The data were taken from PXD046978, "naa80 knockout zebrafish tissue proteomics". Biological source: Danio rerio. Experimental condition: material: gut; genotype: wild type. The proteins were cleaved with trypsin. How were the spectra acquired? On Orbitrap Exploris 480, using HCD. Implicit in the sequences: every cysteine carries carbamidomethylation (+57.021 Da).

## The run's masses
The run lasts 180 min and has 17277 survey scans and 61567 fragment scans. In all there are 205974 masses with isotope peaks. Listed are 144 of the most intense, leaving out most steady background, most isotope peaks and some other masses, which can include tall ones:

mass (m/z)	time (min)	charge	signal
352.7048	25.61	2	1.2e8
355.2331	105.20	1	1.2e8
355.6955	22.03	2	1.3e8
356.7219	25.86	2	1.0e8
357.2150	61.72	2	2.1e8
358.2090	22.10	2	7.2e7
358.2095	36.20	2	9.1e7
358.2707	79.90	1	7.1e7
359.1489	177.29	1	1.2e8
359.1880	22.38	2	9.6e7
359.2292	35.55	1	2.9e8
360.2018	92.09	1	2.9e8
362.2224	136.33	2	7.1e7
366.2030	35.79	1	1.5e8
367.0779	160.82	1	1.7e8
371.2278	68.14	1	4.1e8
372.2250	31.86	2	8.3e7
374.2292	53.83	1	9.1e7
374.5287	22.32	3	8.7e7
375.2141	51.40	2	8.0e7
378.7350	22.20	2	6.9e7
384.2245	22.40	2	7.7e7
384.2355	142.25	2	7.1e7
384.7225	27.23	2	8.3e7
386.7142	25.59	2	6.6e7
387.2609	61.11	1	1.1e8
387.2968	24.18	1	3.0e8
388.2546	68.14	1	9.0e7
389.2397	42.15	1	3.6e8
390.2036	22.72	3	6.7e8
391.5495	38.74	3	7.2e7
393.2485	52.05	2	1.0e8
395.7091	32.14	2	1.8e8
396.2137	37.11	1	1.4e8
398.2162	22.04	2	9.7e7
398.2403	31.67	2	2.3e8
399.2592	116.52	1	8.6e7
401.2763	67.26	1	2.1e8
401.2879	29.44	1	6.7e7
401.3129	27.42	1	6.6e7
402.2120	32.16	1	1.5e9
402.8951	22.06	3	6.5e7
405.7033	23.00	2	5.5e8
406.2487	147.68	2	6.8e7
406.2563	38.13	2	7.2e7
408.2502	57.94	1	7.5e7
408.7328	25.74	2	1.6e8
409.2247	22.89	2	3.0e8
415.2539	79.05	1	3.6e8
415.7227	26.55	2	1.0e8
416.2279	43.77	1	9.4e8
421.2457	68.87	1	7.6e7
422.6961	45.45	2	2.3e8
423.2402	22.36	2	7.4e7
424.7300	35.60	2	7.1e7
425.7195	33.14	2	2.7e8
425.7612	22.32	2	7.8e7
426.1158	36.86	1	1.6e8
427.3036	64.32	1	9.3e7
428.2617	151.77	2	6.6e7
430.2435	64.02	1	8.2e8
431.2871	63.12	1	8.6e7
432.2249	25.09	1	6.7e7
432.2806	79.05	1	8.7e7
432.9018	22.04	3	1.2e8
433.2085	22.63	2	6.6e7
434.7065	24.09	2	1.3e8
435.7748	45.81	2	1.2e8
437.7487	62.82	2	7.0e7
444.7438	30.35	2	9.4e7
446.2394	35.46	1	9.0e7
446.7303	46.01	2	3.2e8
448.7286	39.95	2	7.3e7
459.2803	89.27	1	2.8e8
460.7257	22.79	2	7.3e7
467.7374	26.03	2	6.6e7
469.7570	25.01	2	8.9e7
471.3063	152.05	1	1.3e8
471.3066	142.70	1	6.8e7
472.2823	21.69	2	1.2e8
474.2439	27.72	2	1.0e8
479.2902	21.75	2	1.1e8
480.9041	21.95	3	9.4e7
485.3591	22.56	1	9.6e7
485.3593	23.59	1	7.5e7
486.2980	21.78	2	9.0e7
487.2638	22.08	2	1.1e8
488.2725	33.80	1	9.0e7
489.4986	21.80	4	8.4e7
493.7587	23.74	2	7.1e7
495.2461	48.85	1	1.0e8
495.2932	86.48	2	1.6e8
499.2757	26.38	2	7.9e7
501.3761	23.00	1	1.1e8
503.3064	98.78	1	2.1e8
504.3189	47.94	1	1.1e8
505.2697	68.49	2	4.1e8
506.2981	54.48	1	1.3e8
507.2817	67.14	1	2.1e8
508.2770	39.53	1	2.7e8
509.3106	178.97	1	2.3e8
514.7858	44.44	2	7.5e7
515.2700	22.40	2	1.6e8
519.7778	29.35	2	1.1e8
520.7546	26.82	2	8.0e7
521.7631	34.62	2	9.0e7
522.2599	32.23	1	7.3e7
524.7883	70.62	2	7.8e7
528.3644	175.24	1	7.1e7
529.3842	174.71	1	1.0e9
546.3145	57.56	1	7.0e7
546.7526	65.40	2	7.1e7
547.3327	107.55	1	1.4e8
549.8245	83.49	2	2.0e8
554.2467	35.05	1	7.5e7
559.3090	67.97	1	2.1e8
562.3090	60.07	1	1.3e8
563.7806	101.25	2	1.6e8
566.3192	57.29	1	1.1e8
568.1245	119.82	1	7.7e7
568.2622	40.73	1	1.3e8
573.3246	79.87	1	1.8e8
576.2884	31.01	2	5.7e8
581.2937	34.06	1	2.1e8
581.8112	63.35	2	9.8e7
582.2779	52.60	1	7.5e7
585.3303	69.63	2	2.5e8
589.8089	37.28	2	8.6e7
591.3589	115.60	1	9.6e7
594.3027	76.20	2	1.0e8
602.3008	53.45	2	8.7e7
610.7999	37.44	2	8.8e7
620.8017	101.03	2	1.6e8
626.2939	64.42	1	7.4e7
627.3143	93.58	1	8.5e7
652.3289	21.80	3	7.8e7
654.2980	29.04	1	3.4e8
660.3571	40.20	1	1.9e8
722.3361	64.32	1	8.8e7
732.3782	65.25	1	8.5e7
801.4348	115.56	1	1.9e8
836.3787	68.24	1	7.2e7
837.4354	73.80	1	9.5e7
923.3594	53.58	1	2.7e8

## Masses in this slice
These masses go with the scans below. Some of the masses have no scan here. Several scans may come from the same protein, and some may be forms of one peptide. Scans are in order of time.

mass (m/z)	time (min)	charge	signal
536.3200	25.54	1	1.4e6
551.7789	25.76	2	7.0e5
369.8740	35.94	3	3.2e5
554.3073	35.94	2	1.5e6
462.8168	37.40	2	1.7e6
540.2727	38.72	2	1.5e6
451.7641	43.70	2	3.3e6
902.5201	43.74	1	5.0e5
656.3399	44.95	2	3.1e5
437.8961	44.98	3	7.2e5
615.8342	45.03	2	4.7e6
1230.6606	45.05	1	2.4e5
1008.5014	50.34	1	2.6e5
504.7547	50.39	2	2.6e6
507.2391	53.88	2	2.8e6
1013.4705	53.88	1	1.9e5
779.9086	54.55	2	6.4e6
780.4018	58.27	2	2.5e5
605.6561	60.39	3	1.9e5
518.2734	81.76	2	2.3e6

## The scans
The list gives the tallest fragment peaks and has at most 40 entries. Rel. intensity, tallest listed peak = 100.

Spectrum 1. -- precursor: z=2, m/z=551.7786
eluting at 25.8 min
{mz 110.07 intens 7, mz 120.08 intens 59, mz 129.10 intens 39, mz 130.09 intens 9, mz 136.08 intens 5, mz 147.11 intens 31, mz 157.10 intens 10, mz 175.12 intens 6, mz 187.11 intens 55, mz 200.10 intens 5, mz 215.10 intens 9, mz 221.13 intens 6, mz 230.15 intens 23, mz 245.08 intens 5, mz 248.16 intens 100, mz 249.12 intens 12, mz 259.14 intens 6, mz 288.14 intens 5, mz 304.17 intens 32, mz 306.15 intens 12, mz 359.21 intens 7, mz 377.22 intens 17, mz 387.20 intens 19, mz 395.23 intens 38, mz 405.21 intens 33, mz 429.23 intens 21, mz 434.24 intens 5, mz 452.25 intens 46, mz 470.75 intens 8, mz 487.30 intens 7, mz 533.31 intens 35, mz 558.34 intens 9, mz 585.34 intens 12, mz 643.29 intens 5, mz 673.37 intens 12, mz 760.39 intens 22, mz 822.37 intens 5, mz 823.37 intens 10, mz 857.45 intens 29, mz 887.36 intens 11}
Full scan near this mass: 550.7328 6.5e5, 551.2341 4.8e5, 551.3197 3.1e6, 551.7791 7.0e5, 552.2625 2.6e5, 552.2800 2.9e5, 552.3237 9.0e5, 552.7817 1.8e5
Identified fragments: 175.12 = y1 +R; 487.30 = y4 +AIQ; 558.34 = y5 +A; 673.37 = y6 +D; 760.39 = y7 +S; 857.45 = y8 +P; 429.23 = y8²⁺; 470.75 = y9-H2O²⁺
Candidate: SGTPSDAAIQR
Assignment confidence: 0.90
From: Apolipoprotein Bb, tandem duplicate 1 isoform X1 (apobb.1, A0A8M2B7H0)

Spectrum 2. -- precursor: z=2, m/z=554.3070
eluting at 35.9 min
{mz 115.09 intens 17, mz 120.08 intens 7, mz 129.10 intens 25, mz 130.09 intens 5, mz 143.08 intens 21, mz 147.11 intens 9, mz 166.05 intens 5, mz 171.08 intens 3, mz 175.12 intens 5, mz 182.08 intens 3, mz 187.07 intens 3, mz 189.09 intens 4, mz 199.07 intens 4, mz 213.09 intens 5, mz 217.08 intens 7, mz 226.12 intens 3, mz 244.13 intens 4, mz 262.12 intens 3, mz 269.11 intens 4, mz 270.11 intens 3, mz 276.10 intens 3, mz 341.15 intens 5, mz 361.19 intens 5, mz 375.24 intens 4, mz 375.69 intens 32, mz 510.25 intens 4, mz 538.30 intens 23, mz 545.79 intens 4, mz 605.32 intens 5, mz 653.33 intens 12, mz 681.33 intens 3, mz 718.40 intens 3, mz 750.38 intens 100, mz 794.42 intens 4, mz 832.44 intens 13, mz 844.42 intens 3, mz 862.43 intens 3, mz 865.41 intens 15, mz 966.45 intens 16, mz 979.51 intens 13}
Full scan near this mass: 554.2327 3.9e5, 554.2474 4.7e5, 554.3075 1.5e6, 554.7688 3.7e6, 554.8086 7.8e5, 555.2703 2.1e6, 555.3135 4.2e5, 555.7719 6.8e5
Identified fragments: 147.11 = y1 +K; 605.32 = y5; 718.40 = y6 +I; 832.44 = y7 +N; 979.51 = y8 +F; 862.43 = b7; 129.10 = y1-H2O; 130.09 = y1-NH3; 844.42 = b7-H2O; 545.79 = parent-NH3²⁺; 120.08 = imm F
Candidate: KFNIEETVK
Assignment confidence: 0.99
From: Apolipoprotein Bb, tandem duplicate 1 isoform X1 (apobb.1, A0A8M2B7H0)

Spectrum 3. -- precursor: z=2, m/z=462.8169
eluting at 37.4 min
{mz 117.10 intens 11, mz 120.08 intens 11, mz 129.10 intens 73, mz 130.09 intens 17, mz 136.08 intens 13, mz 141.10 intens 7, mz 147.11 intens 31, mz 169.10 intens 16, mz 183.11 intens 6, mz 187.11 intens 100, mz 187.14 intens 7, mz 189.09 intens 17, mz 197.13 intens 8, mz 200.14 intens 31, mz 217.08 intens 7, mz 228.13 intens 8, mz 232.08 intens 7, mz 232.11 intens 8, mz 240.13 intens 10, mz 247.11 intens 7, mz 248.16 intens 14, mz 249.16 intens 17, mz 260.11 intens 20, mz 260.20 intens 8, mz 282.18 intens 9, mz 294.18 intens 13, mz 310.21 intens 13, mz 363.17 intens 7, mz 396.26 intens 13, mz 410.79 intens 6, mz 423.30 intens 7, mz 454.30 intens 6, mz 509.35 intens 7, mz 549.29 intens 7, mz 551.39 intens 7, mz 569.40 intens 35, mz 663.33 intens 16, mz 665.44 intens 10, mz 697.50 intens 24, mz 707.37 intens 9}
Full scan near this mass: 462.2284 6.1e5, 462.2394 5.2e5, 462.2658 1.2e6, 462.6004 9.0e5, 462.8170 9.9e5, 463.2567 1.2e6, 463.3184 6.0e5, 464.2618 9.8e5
Identified fragments: 147.11 = y1 +K; 260.20 = y2 +L; 569.40 = y5 +PVL; 697.50 = y6 +K; 228.13 = b2 +NL; 665.44 = b6; 129.10 = y1-H2O; 130.09 = y1-NH3; 200.14 = a2; 454.30 = parent-NH3²⁺; 310.21 = internal-PVL; 423.30 = internal-PVLL
Candidate: NLKPVLLK
Assignment confidence: 0.98
From: Apolipoprotein Bb, tandem duplicate 1 isoform X1 (apobb.1, A0A8M2B7H0)

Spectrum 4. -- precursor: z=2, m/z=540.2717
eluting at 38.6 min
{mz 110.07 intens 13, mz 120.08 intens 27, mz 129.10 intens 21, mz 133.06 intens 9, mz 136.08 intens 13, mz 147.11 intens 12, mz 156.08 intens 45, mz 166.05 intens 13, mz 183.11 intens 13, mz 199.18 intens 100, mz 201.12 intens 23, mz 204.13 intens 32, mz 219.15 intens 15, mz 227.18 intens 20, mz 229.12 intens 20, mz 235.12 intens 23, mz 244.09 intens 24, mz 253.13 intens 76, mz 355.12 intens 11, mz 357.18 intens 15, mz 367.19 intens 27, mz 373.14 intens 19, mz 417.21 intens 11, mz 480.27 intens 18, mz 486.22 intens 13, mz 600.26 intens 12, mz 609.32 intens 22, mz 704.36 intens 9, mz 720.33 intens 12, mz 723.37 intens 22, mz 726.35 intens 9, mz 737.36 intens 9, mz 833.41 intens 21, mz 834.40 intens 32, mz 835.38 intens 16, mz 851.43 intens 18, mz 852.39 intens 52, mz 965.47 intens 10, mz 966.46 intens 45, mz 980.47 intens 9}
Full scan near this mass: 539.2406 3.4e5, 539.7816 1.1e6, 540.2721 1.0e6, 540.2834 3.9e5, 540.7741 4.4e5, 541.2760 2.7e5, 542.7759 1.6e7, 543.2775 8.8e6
Identified fragments: 147.11 = y1 +K; 833.41 = y7; 417.21 = y7²⁺; 980.47 = y8 +F; 704.36 = b6; 129.10 = y1-H2O; 219.15 = a2; 120.08 = imm F
Candidate: VFETNLDNK
Assignment confidence: 0.65
Could also be: anything else (confidence 0.35)
From: Apolipoprotein Bb, tandem duplicate 1 isoform X1 (apobb.1, A0A8M2B7H0), if the peptide is right

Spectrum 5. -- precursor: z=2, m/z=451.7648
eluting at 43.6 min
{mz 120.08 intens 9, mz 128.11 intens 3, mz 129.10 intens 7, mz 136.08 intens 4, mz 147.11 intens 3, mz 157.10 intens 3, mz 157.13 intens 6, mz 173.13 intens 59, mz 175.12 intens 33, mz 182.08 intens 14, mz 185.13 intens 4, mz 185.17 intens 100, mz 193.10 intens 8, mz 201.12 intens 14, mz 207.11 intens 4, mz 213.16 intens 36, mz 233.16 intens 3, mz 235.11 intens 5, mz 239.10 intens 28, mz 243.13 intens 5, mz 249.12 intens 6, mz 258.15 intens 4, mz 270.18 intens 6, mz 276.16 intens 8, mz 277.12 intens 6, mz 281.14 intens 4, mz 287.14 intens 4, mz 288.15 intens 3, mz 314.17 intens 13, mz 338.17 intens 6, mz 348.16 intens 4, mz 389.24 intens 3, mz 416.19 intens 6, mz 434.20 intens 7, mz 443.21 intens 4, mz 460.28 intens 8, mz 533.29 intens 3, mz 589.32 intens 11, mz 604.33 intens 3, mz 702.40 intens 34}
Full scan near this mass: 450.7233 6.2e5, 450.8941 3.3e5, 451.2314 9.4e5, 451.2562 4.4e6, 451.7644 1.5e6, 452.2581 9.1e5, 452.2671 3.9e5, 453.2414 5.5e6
Identified fragments: 147.11 = y1 +K; 276.16 = y2 +E; 389.24 = y3 +I; 460.28 = y4 +A; 589.32 = y5 +E; 702.40 = y6 +I; 201.12 = b2 +TV; 129.10 = y1-H2O; 258.15 = y2-H2O; 173.13 = a2; 314.17 = internal-IEA; 443.21 = internal-EAIE
Candidate: TVIEAIEK
Assignment confidence: 0.95
From: Apolipoprotein Bb, tandem duplicate 1 isoform X1 (apobb.1, A0A8M2B7H0)

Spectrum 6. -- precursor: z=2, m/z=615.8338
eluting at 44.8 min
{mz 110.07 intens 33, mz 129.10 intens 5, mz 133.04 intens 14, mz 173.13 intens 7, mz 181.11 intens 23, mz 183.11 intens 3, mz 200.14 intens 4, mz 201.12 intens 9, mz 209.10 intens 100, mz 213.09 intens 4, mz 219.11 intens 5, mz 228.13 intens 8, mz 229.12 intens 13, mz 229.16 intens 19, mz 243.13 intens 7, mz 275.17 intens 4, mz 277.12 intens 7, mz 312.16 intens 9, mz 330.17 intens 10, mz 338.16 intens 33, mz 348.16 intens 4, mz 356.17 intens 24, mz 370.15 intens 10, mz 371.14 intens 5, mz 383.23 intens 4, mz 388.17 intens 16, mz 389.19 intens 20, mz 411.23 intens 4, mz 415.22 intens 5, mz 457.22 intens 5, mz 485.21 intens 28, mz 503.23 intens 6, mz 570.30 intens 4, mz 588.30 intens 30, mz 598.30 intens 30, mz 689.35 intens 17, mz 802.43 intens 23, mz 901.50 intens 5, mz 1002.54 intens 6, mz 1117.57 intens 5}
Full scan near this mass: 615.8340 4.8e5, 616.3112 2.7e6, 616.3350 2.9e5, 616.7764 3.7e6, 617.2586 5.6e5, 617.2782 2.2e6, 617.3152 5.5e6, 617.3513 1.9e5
Identified fragments: 275.17 = y2 +QK; 588.30 = y5 +PSE; 689.35 = y6 +T; 802.43 = y7 +L; 901.50 = y8 +V; 1002.54 = y9 +T; 1117.57 = y10 +D; 229.12 = b2 +ID; 330.17 = b3 +T; 129.10 = y1-H2O; 312.16 = b3-H2O; 201.12 = a2
Candidate: IDTVLTPSEQK
Assignment confidence: 0.99
From: Apolipoprotein Bb, tandem duplicate 1 isoform X1 (apobb.1, A0A8M2B7H0)

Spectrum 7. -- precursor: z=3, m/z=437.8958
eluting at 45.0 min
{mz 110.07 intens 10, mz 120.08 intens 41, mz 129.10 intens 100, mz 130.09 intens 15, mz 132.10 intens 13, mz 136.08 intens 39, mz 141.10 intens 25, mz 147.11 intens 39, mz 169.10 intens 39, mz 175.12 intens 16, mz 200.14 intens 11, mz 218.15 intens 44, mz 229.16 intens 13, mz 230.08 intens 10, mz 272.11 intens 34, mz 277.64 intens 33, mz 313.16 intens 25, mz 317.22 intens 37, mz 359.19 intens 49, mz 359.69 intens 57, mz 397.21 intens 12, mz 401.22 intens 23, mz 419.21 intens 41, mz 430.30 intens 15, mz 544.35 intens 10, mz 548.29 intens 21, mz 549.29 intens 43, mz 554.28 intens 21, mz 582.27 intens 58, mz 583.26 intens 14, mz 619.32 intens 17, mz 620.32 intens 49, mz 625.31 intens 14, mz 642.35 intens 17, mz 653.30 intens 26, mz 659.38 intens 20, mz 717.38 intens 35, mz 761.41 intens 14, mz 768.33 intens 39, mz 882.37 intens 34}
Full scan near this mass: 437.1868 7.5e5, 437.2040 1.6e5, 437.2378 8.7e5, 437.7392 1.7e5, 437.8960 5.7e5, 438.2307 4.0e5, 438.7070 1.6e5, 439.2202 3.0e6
Identified fragments: 147.11 = y1 +K; 218.15 = y2 +A; 317.22 = y3 +V; 430.30 = y4 +L; 544.35 = y5 +N; 659.38 = y6 +D; 419.21 = b3 +FRD; 582.27 = b4 +Y; 653.30 = b5 +A; 768.33 = b6 +D; 882.37 = b7 +N; 129.10 = y1-H2O; 130.09 = y1-NH3; 200.14 = y2-H2O; 642.35 = y6-NH3; 554.28 = a4; 625.31 = a5; 230.08 = internal-DN; 120.08 = imm F; 136.08 = imm Y
Candidate: FRDYADNLVAK
Assignment confidence: 0.99
From: Apolipoprotein Bb, tandem duplicate 1 isoform X1 (apobb.1, A0A8M2B7H0)

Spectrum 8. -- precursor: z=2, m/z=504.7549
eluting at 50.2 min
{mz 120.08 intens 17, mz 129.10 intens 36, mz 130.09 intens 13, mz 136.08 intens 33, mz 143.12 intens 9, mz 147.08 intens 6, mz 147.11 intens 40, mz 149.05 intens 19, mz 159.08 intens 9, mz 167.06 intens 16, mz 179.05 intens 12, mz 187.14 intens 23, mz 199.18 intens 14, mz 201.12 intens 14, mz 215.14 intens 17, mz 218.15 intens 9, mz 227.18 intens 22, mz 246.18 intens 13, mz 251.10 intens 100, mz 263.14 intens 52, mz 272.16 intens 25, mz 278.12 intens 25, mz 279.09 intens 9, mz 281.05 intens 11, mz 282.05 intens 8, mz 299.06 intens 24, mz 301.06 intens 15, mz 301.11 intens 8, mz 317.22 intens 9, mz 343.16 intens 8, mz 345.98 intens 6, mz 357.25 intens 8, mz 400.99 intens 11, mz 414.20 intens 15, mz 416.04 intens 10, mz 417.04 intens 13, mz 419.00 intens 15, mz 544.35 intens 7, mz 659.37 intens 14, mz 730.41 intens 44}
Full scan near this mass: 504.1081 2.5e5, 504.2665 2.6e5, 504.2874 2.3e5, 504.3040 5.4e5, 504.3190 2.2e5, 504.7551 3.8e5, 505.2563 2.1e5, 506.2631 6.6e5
Compared with scan 7, this peptide measures about 303.17 Da lighter. Shared peaks include scan 7's y1, y2, y3, y5 and y6. Moved by the same mass: that scan's b4 to 279.09 (b2 here).
Identified fragments: 147.11 = y1 +K; 218.15 = y2 +A; 317.22 = y3 +V; 544.35 = y5 +NL; 659.37 = y6 +D; 730.41 = y7 +A; 279.09 = b2 +DY; 129.10 = y1-H2O; 130.09 = y1-NH3; 201.12 = y2-NH3; 251.10 = a2; 301.11 = internal-ADN; 343.16 = internal-DNL; 414.20 = internal-ADNL; 136.08 = imm Y
Candidate: DYADNLVAK
Assignment confidence: 0.99
From: Apolipoprotein Bb, tandem duplicate 1 isoform X1 (apobb.1, A0A8M2B7H0)

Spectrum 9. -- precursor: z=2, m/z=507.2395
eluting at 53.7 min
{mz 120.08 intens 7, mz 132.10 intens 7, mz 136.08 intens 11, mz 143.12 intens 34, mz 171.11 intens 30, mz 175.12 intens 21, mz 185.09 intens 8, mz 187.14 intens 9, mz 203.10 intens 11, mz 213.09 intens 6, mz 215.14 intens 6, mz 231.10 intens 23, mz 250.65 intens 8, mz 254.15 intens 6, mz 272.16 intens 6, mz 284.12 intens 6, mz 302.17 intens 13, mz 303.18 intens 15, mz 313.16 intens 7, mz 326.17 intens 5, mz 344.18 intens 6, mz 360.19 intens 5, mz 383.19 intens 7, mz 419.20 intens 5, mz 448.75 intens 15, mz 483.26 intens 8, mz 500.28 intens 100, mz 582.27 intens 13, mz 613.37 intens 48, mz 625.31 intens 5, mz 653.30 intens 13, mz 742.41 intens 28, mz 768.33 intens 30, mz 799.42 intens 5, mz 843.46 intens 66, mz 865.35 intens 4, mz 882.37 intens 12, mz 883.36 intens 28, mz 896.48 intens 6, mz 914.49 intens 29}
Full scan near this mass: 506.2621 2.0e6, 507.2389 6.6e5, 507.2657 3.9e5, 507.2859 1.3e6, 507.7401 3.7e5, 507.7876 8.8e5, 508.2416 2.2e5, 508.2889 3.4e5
Against scan 7, this peptide measures about 298.20 Da lighter. Recurring here: that scan's b3, b4, b5, b6 and b7. Shifted by that mass: scan 7's y4 to 132.10 (y1 here).
Identified fragments: 132.10 = y1 +L; 419.20 = b3 +FRD; 582.27 = b4 +Y; 653.30 = b5 +A; 768.33 = b6 +D; 882.37 = b7 +N; 865.35 = b7-NH3; 625.31 = a5; 120.08 = imm F; 136.08 = imm Y
Candidate: FRDYADNL
Assignment confidence: 0.98
From: Apolipoprotein Bb, tandem duplicate 1 isoform X1 (apobb.1, A0A8M2B7H0)

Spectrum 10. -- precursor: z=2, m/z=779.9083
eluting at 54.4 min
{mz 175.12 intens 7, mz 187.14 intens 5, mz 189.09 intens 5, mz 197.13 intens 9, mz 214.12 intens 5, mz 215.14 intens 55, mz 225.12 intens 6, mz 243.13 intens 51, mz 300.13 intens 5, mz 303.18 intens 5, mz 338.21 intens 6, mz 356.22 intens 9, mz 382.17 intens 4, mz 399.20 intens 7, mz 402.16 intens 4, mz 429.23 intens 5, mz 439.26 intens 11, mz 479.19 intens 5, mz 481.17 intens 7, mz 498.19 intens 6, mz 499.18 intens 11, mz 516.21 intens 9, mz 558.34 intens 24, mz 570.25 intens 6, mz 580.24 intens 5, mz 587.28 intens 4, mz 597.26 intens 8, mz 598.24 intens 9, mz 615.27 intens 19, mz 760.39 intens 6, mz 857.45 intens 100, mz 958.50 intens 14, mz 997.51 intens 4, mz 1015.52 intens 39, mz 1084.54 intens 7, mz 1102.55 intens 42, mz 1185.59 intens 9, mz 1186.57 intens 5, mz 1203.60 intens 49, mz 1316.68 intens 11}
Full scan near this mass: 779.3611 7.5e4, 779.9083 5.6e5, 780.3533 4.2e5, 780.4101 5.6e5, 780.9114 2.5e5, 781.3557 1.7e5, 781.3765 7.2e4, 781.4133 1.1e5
Against scan 1, the neutral mass is about 456.26 Da heavier. Recurring here: that scan's y1, y5, y7, y8 and y8²⁺.
Identified fragments: 175.12 = y1 +R; 303.18 = y2 +Q; 558.34 = y5 +AAI; 760.39 = y7 +SD; 857.45 = y8 +P; 429.23 = y8²⁺; 958.50 = y9 +T; 1015.52 = y10 +G; 1102.55 = y11 +S; 1203.60 = y12 +T; 1316.68 = y13 +I; 243.13 = b2 +EI; 356.22 = b3 +I; 997.51 = y10-H2O; 1084.54 = y11-H2O; 1185.59 = y12-H2O; 1186.57 = y12-NH3; 225.12 = b2-H2O; 338.21 = b3-H2O; 439.26 = b4-H2O; 215.14 = a2; 189.09 = internal-TS
Candidate: EIITSGTPSDAAIQR
Assignment confidence: 0.99
From: Apolipoprotein Bb, tandem duplicate 1 isoform X1 (apobb.1, A0A8M2B7H0)

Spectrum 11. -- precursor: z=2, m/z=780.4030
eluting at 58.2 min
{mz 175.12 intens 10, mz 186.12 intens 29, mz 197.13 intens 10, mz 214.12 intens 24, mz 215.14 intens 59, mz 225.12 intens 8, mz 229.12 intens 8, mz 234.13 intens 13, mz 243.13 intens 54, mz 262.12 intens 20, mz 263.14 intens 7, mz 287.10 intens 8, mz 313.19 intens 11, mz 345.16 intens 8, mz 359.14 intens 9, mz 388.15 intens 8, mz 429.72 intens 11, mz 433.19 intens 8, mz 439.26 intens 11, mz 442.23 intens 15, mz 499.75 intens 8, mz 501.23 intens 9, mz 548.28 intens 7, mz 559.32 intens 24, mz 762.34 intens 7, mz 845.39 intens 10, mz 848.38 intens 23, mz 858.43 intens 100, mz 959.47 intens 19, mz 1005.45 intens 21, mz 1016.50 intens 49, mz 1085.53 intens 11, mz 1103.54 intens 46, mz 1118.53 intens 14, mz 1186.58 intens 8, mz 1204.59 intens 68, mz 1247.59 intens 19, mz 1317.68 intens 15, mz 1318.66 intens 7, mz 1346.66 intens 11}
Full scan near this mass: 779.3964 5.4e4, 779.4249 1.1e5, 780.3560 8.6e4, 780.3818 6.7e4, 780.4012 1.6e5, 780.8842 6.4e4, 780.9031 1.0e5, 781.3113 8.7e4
Against scan 10, the neutral mass is about 0.99 Da heavier. Recurring here: scan 10's b2 and y1. Moved by the same mass, divided by the ion's charge: scan 10's y5 to 559.32, y8 to 858.43, y8²⁺ to 429.72, y9 to 959.47, y10 to 1016.50.
Identified fragments: 175.12 = y1 +R; 559.32 = y5; 858.43 = y8 +PSD; 429.72 = y8²⁺; 959.47 = y9 +T; 1016.50 = y10 +G; 1103.54 = y11 +S; 1204.59 = y12 +T; 1317.68 = y13 +I; 243.13 = b2 +EI; 499.75 = y10-H2O²⁺; 1085.53 = y11-H2O; 1186.58 = y12-H2O; 225.12 = b2-H2O; 439.26 = b4-H2O; 215.14 = a2
Candidate: EIITSGTPSDAAIQ[Deamidated]R
Assignment confidence: 0.95
From: Apolipoprotein Bb, tandem duplicate 1 isoform X1 (apobb.1, A0A8M2B7H0)

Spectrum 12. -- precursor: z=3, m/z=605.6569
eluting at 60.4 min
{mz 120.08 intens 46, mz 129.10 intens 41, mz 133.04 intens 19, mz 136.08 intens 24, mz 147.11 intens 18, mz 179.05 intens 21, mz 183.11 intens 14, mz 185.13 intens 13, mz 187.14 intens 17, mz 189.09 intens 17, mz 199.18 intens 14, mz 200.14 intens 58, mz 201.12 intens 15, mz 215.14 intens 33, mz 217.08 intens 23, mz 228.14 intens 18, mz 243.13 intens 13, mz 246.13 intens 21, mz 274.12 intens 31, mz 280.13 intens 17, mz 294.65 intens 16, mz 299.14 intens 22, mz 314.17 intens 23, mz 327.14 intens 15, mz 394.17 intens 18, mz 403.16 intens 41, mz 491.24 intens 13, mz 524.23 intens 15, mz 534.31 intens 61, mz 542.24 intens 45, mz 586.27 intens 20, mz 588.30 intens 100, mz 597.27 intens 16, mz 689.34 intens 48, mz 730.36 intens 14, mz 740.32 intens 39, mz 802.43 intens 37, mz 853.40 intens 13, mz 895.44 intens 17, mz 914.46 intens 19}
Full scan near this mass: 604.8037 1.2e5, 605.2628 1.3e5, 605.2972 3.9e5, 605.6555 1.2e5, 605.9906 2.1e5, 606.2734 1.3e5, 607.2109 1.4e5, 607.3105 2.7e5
Compared with scan 6, this peptide measures about 584.30 Da heavier. The peaks in common include scan 6's y5, y6 and y7. Moved by the same mass: scan 6's b3 to 914.46 (b8 here).
Identified fragments: 147.11 = y1 +K; 491.24 = y4 +SEQ; 246.13 = y4²⁺; 588.30 = y5 +P; 294.65 = y5²⁺; 689.34 = y6 +T; 802.43 = y7 +L; 228.14 = b2 +NL; 914.46 = b8; 129.10 = y1-H2O; 200.14 = a2
Candidate: NLDNKIDTVLTPSEQK
Assignment confidence: 0.90
From: Apolipoprotein Bb, tandem duplicate 1 isoform X1 (apobb.1, A0A8M2B7H0)

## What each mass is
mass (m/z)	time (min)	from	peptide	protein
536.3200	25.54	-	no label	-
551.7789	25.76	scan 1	SGTPSDAAIQR	apobb.1
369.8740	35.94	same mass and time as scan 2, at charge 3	KFNIEETVK	apobb.1
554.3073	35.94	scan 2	KFNIEETVK	apobb.1
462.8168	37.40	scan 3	NLKPVLLK	apobb.1
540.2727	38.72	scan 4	VFETNLDNK (uncertain)	apobb.1, if the peptide is right
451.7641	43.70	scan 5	TVIEAIEK	apobb.1
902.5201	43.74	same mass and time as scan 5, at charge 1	TVIEAIEK	apobb.1
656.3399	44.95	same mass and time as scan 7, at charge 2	FRDYADNLVAK	apobb.1
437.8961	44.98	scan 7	FRDYADNLVAK	apobb.1
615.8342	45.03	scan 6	IDTVLTPSEQK	apobb.1
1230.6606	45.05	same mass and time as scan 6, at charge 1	IDTVLTPSEQK	apobb.1
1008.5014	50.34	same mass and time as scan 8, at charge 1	DYADNLVAK	apobb.1
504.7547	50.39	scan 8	DYADNLVAK	apobb.1
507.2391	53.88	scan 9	FRDYADNL	apobb.1
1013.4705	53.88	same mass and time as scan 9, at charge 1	FRDYADNL	apobb.1
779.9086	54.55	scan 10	EIITSGTPSDAAIQR	apobb.1
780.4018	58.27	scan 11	EIITSGTPSDAAIQ[Deamidated]R	apobb.1
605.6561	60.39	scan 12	NLDNKIDTVLTPSEQK	apobb.1
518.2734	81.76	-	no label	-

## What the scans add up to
- Scans 1, 2, 3, 5, 6, 7, 8, 9, 10, 11 and 12: 10 peptides of Apolipoprotein Bb, tandem duplicate 1 isoform X1 (apobb.1, A0A8M2B7H0). These scans cover residues 1849-1864, 2017-2024, 2042-2056, 2076-2083, 2146-2156 and 2213-2221 of its 3739 residues. Scan 4 may belong here too.